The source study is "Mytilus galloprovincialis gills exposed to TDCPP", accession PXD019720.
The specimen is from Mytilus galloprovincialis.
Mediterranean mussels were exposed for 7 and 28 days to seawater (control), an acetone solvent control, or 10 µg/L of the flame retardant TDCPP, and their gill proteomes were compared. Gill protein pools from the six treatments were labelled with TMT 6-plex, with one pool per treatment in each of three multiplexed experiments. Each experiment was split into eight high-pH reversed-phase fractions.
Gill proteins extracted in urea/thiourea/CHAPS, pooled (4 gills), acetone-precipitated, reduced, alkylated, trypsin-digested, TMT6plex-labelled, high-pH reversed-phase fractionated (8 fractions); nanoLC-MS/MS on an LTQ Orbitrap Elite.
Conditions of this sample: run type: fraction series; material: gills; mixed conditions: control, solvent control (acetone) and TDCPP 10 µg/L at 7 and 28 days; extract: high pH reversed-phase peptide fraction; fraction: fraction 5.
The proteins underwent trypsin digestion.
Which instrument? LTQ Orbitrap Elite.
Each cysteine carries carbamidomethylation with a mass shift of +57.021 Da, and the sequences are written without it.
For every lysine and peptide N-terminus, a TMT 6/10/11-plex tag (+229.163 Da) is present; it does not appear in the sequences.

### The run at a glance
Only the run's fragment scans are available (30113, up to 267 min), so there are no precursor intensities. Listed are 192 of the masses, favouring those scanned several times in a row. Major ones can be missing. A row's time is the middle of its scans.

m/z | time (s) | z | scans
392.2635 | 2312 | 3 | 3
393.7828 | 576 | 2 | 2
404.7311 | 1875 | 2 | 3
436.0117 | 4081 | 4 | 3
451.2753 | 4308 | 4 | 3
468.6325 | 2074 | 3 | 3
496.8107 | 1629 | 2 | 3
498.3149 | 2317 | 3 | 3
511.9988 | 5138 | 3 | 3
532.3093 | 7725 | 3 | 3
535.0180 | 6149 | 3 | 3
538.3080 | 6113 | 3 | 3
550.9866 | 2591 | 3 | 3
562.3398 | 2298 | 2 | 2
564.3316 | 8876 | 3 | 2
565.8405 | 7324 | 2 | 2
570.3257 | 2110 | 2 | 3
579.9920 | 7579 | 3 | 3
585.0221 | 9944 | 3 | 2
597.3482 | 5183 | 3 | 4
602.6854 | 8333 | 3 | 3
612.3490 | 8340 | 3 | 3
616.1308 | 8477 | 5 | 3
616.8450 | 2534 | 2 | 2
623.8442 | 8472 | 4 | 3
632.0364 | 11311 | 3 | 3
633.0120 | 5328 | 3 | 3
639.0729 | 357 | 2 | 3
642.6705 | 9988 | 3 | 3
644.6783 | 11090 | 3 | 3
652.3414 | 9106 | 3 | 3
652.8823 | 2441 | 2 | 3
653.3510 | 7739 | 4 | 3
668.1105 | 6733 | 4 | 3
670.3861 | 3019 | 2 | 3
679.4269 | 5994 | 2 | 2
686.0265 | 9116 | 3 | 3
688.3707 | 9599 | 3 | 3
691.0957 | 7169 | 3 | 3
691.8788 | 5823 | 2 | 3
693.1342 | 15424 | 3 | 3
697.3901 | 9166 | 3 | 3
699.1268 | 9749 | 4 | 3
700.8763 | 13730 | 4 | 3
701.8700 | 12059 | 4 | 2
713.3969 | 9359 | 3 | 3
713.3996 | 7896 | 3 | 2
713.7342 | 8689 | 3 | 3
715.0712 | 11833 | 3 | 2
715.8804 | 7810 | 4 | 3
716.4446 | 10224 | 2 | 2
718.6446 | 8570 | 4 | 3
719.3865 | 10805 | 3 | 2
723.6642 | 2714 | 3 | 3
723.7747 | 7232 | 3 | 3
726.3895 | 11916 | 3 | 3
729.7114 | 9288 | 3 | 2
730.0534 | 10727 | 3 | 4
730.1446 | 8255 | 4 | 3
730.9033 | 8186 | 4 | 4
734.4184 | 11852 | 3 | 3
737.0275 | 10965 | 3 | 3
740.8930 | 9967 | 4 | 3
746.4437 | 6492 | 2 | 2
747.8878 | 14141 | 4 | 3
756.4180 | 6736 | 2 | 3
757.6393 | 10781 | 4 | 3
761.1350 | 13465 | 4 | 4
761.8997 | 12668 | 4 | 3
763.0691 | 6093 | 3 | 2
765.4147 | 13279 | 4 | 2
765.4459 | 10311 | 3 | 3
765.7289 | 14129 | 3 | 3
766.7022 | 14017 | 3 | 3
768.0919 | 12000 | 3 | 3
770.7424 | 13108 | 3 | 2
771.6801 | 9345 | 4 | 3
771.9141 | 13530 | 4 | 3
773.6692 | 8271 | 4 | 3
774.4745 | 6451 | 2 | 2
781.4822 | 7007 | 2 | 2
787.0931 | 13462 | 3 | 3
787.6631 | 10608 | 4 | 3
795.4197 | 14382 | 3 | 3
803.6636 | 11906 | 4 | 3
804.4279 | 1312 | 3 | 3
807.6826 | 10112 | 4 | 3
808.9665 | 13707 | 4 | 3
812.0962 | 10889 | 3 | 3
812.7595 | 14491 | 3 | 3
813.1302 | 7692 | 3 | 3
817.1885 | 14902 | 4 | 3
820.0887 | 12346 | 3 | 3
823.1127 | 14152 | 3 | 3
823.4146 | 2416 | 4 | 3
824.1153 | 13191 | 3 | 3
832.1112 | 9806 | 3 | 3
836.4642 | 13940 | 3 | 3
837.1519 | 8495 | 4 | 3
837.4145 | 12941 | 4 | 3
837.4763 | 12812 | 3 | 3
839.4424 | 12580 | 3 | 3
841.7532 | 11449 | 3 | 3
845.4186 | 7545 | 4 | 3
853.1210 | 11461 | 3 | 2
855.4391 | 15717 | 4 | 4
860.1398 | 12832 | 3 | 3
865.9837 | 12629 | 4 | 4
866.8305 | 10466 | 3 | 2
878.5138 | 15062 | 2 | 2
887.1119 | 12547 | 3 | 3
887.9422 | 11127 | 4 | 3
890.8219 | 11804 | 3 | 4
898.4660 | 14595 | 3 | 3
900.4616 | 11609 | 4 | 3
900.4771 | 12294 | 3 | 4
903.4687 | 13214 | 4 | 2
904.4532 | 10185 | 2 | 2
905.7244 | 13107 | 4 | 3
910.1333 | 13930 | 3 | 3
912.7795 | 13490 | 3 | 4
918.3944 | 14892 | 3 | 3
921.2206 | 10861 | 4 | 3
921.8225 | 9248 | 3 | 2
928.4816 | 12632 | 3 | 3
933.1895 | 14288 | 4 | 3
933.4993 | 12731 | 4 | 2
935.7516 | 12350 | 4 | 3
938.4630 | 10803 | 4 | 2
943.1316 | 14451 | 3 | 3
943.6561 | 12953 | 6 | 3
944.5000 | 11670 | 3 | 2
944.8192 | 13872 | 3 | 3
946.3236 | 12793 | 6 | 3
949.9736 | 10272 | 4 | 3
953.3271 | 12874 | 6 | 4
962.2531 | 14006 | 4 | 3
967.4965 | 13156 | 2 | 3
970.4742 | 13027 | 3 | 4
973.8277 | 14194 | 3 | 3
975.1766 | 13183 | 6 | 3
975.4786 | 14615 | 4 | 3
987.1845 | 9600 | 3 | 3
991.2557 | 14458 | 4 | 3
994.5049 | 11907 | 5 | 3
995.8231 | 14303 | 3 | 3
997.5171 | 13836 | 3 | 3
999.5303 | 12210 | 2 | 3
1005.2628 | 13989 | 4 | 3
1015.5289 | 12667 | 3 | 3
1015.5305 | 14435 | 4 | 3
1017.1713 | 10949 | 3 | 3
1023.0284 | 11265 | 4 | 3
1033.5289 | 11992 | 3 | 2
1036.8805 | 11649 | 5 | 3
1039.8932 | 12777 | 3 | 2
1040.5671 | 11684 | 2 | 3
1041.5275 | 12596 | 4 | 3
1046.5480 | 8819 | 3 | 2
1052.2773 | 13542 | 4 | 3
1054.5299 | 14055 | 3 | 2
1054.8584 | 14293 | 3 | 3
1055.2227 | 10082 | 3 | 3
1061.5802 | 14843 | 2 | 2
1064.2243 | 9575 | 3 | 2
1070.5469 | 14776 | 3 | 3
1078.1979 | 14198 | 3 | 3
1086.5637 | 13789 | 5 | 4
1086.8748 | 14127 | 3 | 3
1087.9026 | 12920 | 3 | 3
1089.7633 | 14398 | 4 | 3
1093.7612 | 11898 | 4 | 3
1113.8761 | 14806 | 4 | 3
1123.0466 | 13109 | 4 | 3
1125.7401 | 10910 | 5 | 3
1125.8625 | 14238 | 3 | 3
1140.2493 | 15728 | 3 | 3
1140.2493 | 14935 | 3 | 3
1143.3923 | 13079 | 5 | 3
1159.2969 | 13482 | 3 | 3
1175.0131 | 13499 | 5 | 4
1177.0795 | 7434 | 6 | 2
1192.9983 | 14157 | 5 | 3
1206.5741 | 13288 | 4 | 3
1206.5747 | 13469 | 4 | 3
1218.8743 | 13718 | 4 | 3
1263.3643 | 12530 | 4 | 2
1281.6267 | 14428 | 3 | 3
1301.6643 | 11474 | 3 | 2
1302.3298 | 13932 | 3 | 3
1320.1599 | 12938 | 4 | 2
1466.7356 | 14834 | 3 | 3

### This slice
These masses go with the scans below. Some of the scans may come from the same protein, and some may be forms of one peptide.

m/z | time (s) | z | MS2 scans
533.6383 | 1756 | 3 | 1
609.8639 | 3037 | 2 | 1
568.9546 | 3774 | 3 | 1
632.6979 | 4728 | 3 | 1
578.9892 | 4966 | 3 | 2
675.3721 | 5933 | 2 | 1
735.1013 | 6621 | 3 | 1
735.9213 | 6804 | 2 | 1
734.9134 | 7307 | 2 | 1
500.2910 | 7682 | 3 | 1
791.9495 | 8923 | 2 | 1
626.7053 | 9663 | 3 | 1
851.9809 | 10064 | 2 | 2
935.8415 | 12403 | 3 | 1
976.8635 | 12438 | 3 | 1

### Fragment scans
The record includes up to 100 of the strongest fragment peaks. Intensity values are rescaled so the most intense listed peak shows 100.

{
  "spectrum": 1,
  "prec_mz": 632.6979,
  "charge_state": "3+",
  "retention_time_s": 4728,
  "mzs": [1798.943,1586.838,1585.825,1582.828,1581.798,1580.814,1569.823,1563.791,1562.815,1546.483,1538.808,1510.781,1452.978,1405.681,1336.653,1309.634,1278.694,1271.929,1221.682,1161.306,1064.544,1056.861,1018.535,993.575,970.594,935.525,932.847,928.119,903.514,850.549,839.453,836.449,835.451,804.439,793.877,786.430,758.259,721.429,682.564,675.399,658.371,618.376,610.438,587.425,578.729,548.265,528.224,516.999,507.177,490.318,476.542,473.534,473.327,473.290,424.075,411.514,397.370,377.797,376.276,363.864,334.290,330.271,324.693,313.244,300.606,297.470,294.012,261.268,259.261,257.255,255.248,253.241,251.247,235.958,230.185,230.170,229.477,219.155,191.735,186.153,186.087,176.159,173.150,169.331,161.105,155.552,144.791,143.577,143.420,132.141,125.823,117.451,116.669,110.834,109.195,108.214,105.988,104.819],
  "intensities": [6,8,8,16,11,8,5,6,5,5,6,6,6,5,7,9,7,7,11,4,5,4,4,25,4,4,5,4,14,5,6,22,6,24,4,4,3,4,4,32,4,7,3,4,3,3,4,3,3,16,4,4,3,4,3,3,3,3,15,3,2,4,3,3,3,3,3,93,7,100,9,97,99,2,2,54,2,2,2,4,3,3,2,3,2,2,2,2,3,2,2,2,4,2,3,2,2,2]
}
Proposed sequence: KSGFDVEGQNK
Est. probability: 99%
Source protein: Kinesin-like protein 6 (MGAL_10B076304, A0A8B6FW02)
Explained peaks:
| m/z | ion |
|---|---|
| 230.170 | intact tag |
| 376.276 | y1 |
| 473.290 | y2-NH3 |
| 490.318 | y2 |
| 587.425 | b1 |
| 618.376 | y3 |
| 658.371 | y4-NH3 |
| 675.399 | y4 |
| 786.430 | y5-H2O |
| 804.439 | y5 |
| 903.514 | y6 |
| 993.575 | b5 |
| 1018.535 | y7 |
| 1221.682 | b7 |
| 1278.694 | b8 |

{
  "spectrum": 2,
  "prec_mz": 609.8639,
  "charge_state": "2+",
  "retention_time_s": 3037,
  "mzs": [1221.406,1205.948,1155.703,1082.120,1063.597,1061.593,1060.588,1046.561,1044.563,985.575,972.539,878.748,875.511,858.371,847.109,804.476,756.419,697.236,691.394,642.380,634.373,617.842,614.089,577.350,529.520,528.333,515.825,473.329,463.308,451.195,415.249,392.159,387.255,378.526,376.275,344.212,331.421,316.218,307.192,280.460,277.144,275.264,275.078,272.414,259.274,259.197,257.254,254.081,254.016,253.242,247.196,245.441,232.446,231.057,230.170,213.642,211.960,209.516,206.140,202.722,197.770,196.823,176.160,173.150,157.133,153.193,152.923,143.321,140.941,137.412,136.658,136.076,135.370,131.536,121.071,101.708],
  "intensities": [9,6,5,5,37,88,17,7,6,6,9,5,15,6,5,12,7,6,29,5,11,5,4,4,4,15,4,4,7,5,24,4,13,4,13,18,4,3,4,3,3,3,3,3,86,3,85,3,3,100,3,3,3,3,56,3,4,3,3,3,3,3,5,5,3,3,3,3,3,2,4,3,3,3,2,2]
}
Proposed sequence: NALGGNSK
Est. probability: 99%
Source protein: Kinesin-like protein 6 (MGAL_10B076304, A0A8B6FW02)
Explained peaks:
| m/z | ion |
|---|---|
| 230.170 | intact tag |
| 316.218 | a1 |
| 344.212 | b1 |
| 376.275 | y1 |
| 387.255 | a2 |
| 415.249 | b2 |
| 463.308 | y2 |
| 528.333 | b3 |
| 577.350 | y3 |
| 634.373 | y4 |
| 642.380 | b5 |
| 691.394 | y5 |
| 756.419 | b6 |
| 804.476 | y6 |
| 875.511 | y7 |

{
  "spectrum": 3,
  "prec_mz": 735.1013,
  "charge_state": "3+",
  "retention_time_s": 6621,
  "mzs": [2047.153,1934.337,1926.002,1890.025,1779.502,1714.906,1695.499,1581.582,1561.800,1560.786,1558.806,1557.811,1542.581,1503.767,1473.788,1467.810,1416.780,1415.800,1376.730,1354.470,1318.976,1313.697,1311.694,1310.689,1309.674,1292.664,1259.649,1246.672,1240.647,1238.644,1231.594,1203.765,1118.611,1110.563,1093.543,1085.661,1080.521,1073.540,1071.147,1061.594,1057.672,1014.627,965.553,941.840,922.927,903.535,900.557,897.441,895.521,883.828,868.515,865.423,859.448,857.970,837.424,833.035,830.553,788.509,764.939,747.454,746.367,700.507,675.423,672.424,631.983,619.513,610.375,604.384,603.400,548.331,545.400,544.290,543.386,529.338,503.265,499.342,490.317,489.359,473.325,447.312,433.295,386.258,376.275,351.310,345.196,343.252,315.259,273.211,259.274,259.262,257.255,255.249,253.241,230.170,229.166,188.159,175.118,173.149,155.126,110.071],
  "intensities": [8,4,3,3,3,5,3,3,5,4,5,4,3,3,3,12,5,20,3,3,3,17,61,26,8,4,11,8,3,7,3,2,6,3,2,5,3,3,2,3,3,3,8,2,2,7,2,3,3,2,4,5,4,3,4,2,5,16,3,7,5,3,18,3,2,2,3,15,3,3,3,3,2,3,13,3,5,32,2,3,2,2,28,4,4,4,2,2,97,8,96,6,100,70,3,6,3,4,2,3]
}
Proposed sequence: LKEQGAGGTDLADIK
Est. probability: 99%
Source protein: Kinesin-like protein 6 (MGAL_10B076304, A0A8B6FW02)
Explained peaks:
| m/z | ion |
|---|---|
| 230.170 | intact tag |
| 315.259 | a1 |
| 343.252 | b1 |
| 376.275 | y1 |
| 489.359 | y2 |
| 604.384 | y3 |
| 675.423 | y4 |
| 700.507 | b2 |
| 764.939 | b11++ |
| 788.509 | y5 |
| 857.970 | b13++ |
| 903.535 | y6 |
| 1014.627 | b5 |
| 1057.672 | a6 |
| 1061.594 | y8 |
| 1085.661 | b6 |
| 1118.611 | y9 |
| 1246.672 | y11 |
| 1415.800 | b10 |
| 1503.767 | y13 |
| 1714.906 | b13 |
Probably co-isolated: TGDAFGSLGGK (2+, m/z 734.41): y2 433.295, y3 490.317, b3 503.265, y4 603.400, y6 747.454, b7 865.423, y8 965.553

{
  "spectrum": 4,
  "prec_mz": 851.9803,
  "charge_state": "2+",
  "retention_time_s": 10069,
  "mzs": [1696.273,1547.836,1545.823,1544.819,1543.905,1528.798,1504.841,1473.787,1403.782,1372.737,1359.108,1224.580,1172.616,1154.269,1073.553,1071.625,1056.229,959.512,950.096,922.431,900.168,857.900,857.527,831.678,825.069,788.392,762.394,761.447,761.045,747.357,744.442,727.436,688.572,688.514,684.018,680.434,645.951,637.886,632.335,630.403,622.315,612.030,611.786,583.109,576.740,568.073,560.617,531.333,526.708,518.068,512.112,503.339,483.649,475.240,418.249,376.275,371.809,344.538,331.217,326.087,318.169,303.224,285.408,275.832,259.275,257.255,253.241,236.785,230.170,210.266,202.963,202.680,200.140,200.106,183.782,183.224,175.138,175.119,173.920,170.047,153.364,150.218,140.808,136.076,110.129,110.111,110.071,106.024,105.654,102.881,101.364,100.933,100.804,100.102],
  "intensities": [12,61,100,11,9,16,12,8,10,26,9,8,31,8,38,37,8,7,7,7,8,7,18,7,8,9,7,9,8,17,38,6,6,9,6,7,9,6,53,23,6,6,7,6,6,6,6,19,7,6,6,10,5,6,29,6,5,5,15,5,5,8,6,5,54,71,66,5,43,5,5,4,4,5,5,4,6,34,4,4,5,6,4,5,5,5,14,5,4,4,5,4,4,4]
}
Proposed sequence: TSIVNLVDLAGSER
Est. probability: 99%
Source protein: Kinesin-like protein 6 (MGAL_10B076304, A0A8B6FW02)
Explained peaks:
| m/z | ion |
|---|---|
| 175.119 | y1 |
| 230.170 | intact tag |
| 303.224 | a1 |
| 331.217 | b1 |
| 418.249 | b2 |
| 503.339 | a3 |
| 531.333 | b3 |
| 630.403 | b4 |
| 632.335 | y6 |
| 744.442 | b5 |
| 747.357 | y7 |
| 857.527 | b6 |
| 959.512 | y9 |
| 1071.625 | b8 |
| 1073.553 | y10 |
| 1172.616 | y11 |
| 1372.737 | y13 |

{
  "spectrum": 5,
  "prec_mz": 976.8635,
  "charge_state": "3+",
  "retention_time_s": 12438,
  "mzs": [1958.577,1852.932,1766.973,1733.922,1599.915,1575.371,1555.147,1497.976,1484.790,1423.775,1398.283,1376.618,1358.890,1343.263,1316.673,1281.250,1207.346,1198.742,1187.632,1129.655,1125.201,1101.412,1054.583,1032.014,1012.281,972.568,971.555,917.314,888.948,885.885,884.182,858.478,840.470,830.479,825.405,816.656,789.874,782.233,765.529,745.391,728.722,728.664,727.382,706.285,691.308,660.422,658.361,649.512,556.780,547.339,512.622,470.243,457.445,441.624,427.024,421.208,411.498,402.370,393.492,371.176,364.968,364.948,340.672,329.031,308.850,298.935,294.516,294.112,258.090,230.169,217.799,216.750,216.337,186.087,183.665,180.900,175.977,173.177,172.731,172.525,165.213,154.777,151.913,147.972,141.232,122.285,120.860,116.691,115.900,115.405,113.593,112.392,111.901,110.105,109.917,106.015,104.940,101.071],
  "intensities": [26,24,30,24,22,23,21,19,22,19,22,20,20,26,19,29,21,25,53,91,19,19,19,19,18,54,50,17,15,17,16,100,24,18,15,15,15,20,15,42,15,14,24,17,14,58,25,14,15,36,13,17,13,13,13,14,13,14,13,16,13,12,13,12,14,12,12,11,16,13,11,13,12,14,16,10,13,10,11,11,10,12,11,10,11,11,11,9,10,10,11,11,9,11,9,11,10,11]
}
Proposed sequence: AELDSLLTDEQVANAPCLVLGNK
Est. probability: 90%
Source protein: small monomeric GTPase (MGAL_10B067211, A0A8B6CI86)
Explained peaks:
| m/z | ion |
|---|---|
| 101.071 | immonium Q |
| 230.169 | intact tag |
| 371.176 | int PCL |
| 470.243 | int PCLV |
| 547.339 | y3 |
| 658.361 | b4 |
| 660.422 | y4 |
| 727.382 | b5-H2O |
| 745.391 | b5 |
| 830.479 | a6 |
| 840.470 | b6-H2O |
| 858.478 | b6 |
| 971.555 | b7 |
| 1129.655 | y8 |
| 1187.632 | b9 |
| 1316.673 | b10 |

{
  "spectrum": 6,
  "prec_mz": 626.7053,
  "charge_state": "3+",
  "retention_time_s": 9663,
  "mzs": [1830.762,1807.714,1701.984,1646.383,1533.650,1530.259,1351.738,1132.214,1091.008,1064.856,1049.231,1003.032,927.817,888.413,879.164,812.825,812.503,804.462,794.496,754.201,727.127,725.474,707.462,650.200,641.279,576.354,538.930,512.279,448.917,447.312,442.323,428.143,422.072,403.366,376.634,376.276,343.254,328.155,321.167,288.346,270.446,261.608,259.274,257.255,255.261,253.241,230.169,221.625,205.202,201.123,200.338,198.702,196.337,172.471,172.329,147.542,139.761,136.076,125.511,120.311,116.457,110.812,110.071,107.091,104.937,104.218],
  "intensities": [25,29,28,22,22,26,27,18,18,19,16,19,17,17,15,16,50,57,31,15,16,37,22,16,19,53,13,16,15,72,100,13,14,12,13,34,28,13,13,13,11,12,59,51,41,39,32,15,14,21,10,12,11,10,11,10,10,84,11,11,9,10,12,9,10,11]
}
Proposed sequence: IVPVSSYVDIEAK
Est. probability: 99%
Source protein: Kinesin-like protein 6 (MGAL_10B076304, A0A8B6FW02)
Explained peaks:
| m/z | ion |
|---|---|
| 136.076 | immonium Y |
| 230.169 | intact tag |
| 343.254 | b1 |
| 376.276 | y1 |
| 442.323 | b2 |
| 447.312 | y2 |
| 576.354 | y3 |
| 707.462 | b5-H2O |
| 725.474 | b5 |
| 794.496 | b6-H2O |
| 804.462 | y5 |
| 812.503 | b6 |

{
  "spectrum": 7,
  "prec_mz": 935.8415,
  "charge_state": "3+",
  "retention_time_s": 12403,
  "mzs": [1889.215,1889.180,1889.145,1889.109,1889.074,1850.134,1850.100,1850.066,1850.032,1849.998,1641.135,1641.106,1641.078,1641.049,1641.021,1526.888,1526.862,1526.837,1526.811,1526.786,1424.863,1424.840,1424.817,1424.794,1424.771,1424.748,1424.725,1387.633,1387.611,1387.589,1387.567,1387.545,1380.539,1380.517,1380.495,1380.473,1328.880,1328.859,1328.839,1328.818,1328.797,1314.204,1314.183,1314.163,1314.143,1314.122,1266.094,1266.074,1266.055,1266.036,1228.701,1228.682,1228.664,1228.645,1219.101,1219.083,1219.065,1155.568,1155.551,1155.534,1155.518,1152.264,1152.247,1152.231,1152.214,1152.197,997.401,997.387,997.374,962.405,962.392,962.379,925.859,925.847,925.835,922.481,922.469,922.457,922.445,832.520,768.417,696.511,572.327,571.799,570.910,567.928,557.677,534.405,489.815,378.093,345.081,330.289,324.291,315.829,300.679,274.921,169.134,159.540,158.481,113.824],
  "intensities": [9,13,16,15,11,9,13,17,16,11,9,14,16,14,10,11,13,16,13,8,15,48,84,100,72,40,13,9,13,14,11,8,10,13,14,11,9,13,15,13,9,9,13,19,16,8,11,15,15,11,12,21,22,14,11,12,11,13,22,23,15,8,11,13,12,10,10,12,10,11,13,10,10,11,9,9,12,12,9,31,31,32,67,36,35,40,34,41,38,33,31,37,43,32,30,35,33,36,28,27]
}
Proposed sequence: LDNPDQENLIPVPVVGFNALQQR
Est. probability: 60%
Source protein: Nuclear pore complex protein Nup54 (MGAL_10B042612, A0A8B6C2Y8), if the peptide is right
Explained peaks:
| m/z | ion |
|---|---|
| 572.327 | b3 |
| 1155.551 | b8 |
| 1228.682 | y11 |
| 1424.794 | y13 |

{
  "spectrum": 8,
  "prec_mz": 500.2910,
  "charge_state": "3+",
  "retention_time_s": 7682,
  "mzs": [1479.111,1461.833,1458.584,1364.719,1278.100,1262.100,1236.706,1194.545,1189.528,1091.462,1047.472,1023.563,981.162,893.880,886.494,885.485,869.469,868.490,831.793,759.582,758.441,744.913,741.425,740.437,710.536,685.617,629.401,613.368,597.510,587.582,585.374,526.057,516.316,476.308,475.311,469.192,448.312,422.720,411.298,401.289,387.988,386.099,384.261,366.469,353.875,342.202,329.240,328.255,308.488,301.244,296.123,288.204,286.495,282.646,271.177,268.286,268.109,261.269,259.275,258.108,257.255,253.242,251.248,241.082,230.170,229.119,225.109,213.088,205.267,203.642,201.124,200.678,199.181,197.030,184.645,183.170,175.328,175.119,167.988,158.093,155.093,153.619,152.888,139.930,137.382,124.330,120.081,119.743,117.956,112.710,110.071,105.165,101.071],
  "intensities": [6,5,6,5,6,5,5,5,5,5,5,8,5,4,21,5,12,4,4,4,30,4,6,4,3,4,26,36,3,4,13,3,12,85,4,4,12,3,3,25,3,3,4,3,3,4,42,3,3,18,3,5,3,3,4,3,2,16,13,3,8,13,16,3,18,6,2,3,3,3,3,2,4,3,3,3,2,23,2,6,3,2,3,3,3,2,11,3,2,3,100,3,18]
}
Proposed sequence: VFHQELDLLR
Est. probability: 99%
Source protein: Calponin-homology (CH) domain-containing protein (MGAL_10B064526, A0A8B6E5J1)
Explained peaks:
| m/z | ion |
|---|---|
| 101.071 | immonium Q |
| 110.071 | immonium H |
| 120.081 | immonium F |
| 158.093 | y1-NH3 |
| 175.119 | y1 |
| 201.124 | int LD-CO |
| 229.119 | int LD |
| 230.170 | intact tag |
| 258.108 | int QE |
| 271.177 | y2-NH3 |
| 288.204 | y2 |
| 301.244 | a1 |
| 329.240 | b1 |
| 342.202 | int LDL |
| 384.261 | y3-NH3 |
| 401.289 | y3 |
| 448.312 | a2 |
| 476.308 | b2 |
| 516.316 | y4 |
| 585.374 | a3 |
| 613.368 | b3 |
| 629.401 | y5 |
| 740.437 | y6-H2O |
| 741.425 | b4 |
| 758.441 | y6 |
| 868.490 | y7-H2O |
| 869.469 | y7-NH3 |
| 886.494 | y7 |
| 1023.563 | y8 |

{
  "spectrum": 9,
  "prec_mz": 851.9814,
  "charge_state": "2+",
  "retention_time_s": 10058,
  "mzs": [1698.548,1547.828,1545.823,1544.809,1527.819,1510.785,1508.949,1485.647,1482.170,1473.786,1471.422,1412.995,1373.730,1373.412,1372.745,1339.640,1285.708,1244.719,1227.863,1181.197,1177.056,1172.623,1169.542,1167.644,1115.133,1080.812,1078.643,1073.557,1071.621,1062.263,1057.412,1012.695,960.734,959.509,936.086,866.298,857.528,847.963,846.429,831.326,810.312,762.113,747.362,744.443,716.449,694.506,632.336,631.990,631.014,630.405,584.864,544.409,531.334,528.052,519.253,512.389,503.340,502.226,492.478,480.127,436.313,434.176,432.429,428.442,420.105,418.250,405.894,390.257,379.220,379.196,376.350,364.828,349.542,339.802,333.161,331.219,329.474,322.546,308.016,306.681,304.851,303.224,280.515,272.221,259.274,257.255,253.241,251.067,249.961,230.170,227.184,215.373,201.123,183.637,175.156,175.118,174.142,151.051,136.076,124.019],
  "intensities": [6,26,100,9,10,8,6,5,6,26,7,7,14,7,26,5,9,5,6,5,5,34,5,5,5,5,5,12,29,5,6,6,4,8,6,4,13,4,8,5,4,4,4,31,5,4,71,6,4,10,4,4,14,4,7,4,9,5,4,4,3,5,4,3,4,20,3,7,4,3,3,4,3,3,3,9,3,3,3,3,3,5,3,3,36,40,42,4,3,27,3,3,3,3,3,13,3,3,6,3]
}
Same precursor as scan 4 and at about the same time. Shared peaks include that scan's b8, y1, y6, y7, y9, y10, y11 and y13.
Proposed sequence: TSIVNLVDLAGSER
Est. probability: 99%
Source protein: Kinesin-like protein 6 (MGAL_10B076304, A0A8B6FW02)
Explained peaks:
| m/z | ion |
|---|---|
| 175.118 | y1 |
| 230.170 | intact tag |
| 303.224 | a1 |
| 331.219 | b1 |
| 390.257 | a2 |
| 418.250 | b2 |
| 502.226 | y5-NH3 |
| 503.340 | a3 |
| 519.253 | y5 |
| 531.334 | b3 |
| 630.405 | b4 |
| 632.336 | y6 |
| 716.449 | a5 |
| 744.443 | b5 |
| 747.362 | y7 |
| 846.429 | y8 |
| 857.528 | b6 |
| 959.509 | y9 |
| 1071.621 | b8 |
| 1073.557 | y10 |
| 1172.623 | y11 |
| 1285.708 | y12 |
| 1372.745 | y13 |

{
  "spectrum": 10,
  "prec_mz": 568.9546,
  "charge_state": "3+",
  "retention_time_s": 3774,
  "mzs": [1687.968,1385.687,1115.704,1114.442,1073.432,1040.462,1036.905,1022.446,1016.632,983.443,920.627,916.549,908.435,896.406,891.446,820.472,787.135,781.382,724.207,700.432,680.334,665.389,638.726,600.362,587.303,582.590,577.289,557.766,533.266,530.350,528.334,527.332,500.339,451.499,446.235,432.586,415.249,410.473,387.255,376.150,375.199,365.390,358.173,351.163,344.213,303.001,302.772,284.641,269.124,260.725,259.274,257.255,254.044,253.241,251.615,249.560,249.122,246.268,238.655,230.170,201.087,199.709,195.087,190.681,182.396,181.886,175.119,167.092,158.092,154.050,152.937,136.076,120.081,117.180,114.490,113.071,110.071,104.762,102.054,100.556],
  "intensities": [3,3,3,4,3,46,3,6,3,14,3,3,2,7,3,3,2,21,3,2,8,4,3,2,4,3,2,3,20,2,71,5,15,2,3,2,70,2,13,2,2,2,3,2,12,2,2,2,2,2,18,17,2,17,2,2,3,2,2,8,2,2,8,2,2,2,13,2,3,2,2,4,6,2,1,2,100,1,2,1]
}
Proposed sequence: NALHGSDTFSAAER
Est. probability: 99%
Source protein: Nucleoside diphosphate kinase homolog 5 (MGAL_10B026190, A0A8B6DBB7)
Explained peaks:
| m/z | ion |
|---|---|
| 102.054 | immonium E |
| 110.071 | immonium H |
| 120.081 | immonium F |
| 158.092 | y1-NH3 |
| 167.092 | int HG-CO |
| 175.119 | y1 |
| 195.087 | int HG |
| 201.087 | int AE |
| 230.170 | intact tag |
| 249.122 | int TF |
| 344.213 | b1 |
| 358.173 | y3-NH3 |
| 375.199 | y3 |
| 387.255 | a2 |
| 415.249 | b2 |
| 446.235 | y4 |
| 500.339 | a3 |
| 528.334 | b3 |
| 533.266 | y5 |
| 665.389 | b4 |
| 680.334 | y6 |
| 781.382 | y7 |
| 896.406 | y8 |
| 983.443 | y9 |
| 1022.446 | y10-H2O |
| 1040.462 | y10 |

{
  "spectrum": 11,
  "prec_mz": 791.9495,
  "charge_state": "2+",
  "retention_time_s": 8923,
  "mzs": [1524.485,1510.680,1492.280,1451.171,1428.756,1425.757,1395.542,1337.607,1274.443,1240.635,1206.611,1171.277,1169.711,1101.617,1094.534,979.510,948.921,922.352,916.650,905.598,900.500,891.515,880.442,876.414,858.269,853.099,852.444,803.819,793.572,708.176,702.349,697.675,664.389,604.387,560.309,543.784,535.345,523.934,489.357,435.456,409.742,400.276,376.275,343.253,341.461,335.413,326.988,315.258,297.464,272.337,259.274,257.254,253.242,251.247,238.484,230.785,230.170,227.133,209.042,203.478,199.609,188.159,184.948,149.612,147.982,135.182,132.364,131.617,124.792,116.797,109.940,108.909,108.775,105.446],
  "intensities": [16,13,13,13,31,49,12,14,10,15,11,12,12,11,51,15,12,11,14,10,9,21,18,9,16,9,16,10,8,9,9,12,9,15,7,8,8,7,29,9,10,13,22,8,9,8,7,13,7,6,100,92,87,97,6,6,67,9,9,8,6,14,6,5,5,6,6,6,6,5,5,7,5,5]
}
Proposed sequence: LGYEGMVDLK
Est. probability: 99%
Source protein: RING-type E3 ubiquitin transferase (MGAL_10B063918, A0A8B6CCB1)
Explained peaks:
| m/z | ion |
|---|---|
| 230.170 | intact tag |
| 315.258 | a1 |
| 343.253 | b1 |
| 376.275 | y1 |
| 400.276 | b2 |
| 489.357 | y2 |
| 535.345 | a3 |
| 604.387 | y3 |
| 852.444 | a6 |
| 880.442 | b6 |
| 891.515 | y6 |
| 979.510 | b7 |
| 1094.534 | b8 |
| 1240.635 | y9 |

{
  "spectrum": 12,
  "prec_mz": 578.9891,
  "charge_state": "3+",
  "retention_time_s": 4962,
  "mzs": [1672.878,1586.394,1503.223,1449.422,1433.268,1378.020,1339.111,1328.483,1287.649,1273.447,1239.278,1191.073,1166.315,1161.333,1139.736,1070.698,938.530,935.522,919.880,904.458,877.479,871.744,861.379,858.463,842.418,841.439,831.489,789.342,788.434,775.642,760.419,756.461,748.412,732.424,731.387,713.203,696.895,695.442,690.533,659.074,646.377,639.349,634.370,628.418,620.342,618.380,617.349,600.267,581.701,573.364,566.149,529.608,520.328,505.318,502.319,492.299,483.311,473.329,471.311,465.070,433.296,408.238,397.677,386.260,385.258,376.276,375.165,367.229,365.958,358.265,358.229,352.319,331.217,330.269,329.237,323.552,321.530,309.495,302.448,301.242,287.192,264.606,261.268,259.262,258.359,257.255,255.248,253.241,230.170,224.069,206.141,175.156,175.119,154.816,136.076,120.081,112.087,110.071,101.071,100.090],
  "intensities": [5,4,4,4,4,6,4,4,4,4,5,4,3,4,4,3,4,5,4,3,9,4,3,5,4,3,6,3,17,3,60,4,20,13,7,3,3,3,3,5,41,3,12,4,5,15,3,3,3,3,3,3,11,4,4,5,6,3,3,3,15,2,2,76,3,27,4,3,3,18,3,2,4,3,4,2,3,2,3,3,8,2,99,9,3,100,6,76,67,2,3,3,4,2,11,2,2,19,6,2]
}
Proposed sequence: GVPYNVQNNSGK
Est. probability: 99%
Source protein: RING-type E3 ubiquitin transferase (MGAL_10B063918, A0A8B6CCB1)
Explained peaks:
| m/z | ion |
|---|---|
| 101.071 | immonium Q |
| 136.076 | immonium Y |
| 230.170 | intact tag |
| 287.192 | b1 |
| 358.265 | a2 |
| 375.165 | int PYN |
| 376.276 | y1 |
| 386.260 | b2 |
| 433.296 | y2 |
| 483.311 | b3 |
| 502.319 | y3-H2O |
| 520.328 | y3 |
| 617.349 | y4-NH3 |
| 618.380 | a4 |
| 634.370 | y4 |
| 646.377 | b4 |
| 731.387 | y5-NH3 |
| 732.424 | a5 |
| 748.412 | y5 |
| 760.419 | b5 |
| 858.463 | y6-H2O |

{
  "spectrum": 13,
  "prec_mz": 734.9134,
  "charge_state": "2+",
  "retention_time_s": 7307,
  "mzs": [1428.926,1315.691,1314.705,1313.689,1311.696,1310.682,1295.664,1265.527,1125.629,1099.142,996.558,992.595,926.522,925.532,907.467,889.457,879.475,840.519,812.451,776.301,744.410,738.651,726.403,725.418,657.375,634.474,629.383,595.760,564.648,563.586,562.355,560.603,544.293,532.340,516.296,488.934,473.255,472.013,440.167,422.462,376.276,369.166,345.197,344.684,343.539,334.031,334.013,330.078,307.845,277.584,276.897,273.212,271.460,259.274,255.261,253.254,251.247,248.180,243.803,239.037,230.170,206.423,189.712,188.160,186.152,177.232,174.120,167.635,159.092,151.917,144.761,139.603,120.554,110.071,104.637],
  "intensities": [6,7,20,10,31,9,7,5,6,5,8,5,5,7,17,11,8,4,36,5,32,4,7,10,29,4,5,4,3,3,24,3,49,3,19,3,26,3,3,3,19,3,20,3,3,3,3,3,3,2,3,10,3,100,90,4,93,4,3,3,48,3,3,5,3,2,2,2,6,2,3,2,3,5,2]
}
Proposed sequence: DQAISYWK
Est. probability: 99%
Source protein: Nucleoside diphosphate kinase homolog 5 (MGAL_10B026190, A0A8B6DBB7)
Explained peaks:
| m/z | ion |
|---|---|
| 159.092 | immonium W |
| 230.170 | intact tag |
| 345.197 | b1 |
| 376.276 | y1 |
| 473.255 | b2 |
| 516.296 | a3 |
| 544.293 | b3 |
| 562.355 | y2 |
| 629.383 | a4 |
| 657.375 | b4 |
| 725.418 | y3 |
| 726.403 | parent-NH3++ |
| 744.410 | b5 |
| 812.451 | y4 |
| 879.475 | a6 |
| 889.457 | b6-H2O |
| 907.467 | b6 |
| 925.532 | y5 |

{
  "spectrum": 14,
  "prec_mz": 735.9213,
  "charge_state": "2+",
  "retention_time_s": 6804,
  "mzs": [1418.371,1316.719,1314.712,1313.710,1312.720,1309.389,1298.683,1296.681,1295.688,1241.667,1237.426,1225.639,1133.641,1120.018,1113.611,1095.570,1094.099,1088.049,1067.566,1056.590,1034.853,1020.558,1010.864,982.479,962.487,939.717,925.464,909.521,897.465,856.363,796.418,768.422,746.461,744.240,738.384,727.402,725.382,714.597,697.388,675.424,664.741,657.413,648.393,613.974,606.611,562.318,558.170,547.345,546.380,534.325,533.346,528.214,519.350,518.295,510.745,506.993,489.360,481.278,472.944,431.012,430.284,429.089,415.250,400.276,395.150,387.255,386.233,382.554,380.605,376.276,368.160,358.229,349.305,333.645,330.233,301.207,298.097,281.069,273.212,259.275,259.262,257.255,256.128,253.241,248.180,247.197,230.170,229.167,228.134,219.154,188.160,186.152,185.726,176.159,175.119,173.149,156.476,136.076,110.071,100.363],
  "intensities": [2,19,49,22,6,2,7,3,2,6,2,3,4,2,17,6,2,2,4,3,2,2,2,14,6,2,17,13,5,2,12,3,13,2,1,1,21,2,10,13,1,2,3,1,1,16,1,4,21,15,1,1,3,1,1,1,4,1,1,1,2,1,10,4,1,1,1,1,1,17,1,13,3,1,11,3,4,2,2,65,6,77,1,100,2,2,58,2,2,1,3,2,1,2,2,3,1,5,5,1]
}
Proposed sequence: QGFYAEGLK
Est. probability: 99%
Source protein: Kinesin-like protein 6 (MGAL_10B076304, A0A8B6FW02)
Explained peaks:
| m/z | ion |
|---|---|
| 136.076 | immonium Y |
| 230.170 | intact tag |
| 330.233 | a1 |
| 358.229 | b1 |
| 368.160 | int GFY |
| 376.276 | y1 |
| 387.255 | a2 |
| 415.250 | b2 |
| 489.360 | y2 |
| 534.325 | a3 |
| 546.380 | y3 |
| 562.318 | b3 |
| 657.413 | y4-H2O |
| 675.424 | y4 |
| 697.388 | a4 |
| 725.382 | b4 |
| 727.402 | parent-NH3++ |
| 746.461 | y5 |
| 768.422 | a5 |
| 796.418 | b5 |
| 897.465 | a6 |
| 909.521 | y6 |
| 925.464 | b6 |
| 982.479 | b7 |
| 1056.590 | y7 |
| 1067.566 | a8 |
| 1095.570 | b8 |
| 1113.611 | y8 |

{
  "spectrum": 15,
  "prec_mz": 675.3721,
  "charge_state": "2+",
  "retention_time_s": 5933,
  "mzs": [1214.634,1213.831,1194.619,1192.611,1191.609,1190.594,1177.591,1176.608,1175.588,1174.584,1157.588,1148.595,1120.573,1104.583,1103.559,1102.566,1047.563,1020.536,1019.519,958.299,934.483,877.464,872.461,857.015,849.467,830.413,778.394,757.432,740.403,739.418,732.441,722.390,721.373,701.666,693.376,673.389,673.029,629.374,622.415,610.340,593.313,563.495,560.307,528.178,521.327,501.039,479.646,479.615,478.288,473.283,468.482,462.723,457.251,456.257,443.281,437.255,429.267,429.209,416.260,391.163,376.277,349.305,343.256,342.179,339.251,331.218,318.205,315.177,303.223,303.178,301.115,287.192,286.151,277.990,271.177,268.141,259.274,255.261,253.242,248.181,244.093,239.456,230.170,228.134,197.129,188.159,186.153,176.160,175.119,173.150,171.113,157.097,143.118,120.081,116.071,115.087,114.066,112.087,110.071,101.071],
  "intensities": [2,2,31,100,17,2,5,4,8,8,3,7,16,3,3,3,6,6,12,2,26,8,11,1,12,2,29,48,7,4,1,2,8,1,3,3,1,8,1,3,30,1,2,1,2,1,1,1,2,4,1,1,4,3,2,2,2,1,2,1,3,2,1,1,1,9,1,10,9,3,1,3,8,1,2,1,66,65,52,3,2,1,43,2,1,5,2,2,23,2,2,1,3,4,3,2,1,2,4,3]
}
Proposed sequence: TFDQGVGLGAR
Est. probability: 99%
Source protein: Caspase 7 (MGAL_10B020689, A0A8B6CB06)
Explained peaks:
| m/z | ion |
|---|---|
| 101.071 | immonium Q |
| 112.087 | immonium R-NH3 |
| 120.081 | immonium F |
| 175.119 | y1 |
| 228.134 | int GLG |
| 230.170 | intact tag |
| 286.151 | y3-NH3 |
| 301.115 | int DQG |
| 303.178 | y3 |
| 303.223 | a1 |
| 331.218 | b1 |
| 342.179 | int QGVG |
| 391.163 | int FDQ |
| 416.260 | y4 |
| 456.257 | y5-NH3 |
| 473.283 | y5 |
| 478.288 | b2 |
| 593.313 | b3 |
| 629.374 | y7 |
| 693.376 | a4 |
| 721.373 | b4 |
| 740.403 | y8-NH3 |
| 757.432 | y8 |
| 778.394 | b5 |
| 849.467 | a6 |
| 872.461 | y9 |
| 877.464 | b6 |
| 934.483 | b7 |
| 1019.519 | y10 |
| 1047.563 | b8 |
| 1104.583 | b9 |

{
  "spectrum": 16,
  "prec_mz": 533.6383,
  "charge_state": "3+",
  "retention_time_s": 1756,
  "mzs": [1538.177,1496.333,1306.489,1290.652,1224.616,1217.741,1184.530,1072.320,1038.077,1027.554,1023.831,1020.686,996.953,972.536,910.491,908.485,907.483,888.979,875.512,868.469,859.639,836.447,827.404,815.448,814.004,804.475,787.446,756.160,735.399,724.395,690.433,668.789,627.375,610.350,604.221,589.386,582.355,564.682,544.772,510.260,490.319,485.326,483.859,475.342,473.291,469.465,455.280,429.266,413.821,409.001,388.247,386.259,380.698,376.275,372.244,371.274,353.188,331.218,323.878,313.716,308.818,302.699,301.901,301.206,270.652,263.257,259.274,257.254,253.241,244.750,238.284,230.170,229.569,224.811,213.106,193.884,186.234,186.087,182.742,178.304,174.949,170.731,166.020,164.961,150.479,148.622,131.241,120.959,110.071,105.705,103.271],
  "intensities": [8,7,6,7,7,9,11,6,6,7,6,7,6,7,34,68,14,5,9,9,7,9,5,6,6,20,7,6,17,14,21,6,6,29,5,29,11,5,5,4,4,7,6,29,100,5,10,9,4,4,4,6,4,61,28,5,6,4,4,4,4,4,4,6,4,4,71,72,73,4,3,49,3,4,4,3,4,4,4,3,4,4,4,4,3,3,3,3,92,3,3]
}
Proposed sequence: AATHNANTNVK
Est. probability: 99%
Source protein: Kinesin-like protein 6 (MGAL_10B076304, A0A8B6FW02)
Explained peaks:
| m/z | ion |
|---|---|
| 110.071 | immonium H |
| 230.170 | intact tag |
| 301.206 | b1 |
| 372.244 | b2 |
| 376.275 | y1 |
| 455.280 | b3-H2O |
| 473.291 | b3 |
| 475.342 | y2 |
| 582.355 | a4 |
| 589.386 | y3 |
| 610.350 | b4 |
| 690.433 | y4 |
| 724.395 | b5 |
| 787.446 | y5-NH3 |
| 804.475 | y5 |
| 875.512 | y6 |
| 972.536 | y7-NH3 |

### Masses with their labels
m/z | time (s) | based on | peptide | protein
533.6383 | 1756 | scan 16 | AATHNANTNVK | Kinesin-like protein 6 (A0A8B6FW02)
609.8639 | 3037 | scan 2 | NALGGNSK | Kinesin-like protein 6 (A0A8B6FW02)
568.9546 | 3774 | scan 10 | NALHGSDTFSAAER | Nucleoside diphosphate kinase homolog 5 (A0A8B6DBB7)
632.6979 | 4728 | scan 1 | KSGFDVEGQNK | Kinesin-like protein 6 (A0A8B6FW02)
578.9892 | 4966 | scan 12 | GVPYNVQNNSGK | RING-type E3 ubiquitin transferase (A0A8B6CCB1)
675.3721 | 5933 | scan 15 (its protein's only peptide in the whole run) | TFDQGVGLGAR | Caspase 7 (A0A8B6CB06) (rests on one peptide)
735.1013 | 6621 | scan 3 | LKEQGAGGTDLADIK | Kinesin-like protein 6 (A0A8B6FW02)
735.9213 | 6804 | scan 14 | QGFYAEGLK | Kinesin-like protein 6 (A0A8B6FW02)
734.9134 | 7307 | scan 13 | DQAISYWK | Nucleoside diphosphate kinase homolog 5 (A0A8B6DBB7)
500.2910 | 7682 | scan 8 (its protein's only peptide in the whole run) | VFHQELDLLR | Calponin-homology (CH) domain-containing protein (A0A8B6E5J1) (rests on one peptide)
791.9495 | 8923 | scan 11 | LGYEGMVDLK | RING-type E3 ubiquitin transferase (A0A8B6CCB1)
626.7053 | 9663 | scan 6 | IVPVSSYVDIEAK | Kinesin-like protein 6 (A0A8B6FW02)
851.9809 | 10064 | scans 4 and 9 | TSIVNLVDLAGSER | Kinesin-like protein 6 (A0A8B6FW02)
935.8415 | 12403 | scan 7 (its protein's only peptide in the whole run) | LDNPDQENLIPVPVVGFNALQQR (uncertain) | Nuclear pore complex protein Nup54 (A0A8B6C2Y8), if the peptide is right (rests on one peptide)
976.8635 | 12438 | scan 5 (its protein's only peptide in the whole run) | AELDSLLTDEQVANAPCLVLGNK | small monomeric GTPase (A0A8B6CI86) (rests on one peptide)

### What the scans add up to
- Scans 1, 2, 3, 4, 6, 9, 14 and 16: 7 peptides of Kinesin-like protein 6 (MGAL_10B076304, A0A8B6FW02). These scans cover residues 160-181, 226-239, 294-301, 416-430, 561-571 and 850-860 of its 1037 residues.
- Scans 10 and 13: 2 peptides of Nucleoside diphosphate kinase homolog 5 (MGAL_10B026190, A0A8B6DBB7). These scans cover residues 92-99 and 129-142 of its 214 residues.
- Scans 11 and 12: 2 peptides of RING-type E3 ubiquitin transferase (MGAL_10B063918, A0A8B6CCB1). These scans cover residues 660-669 and 1223-1234 of its 1340 residues.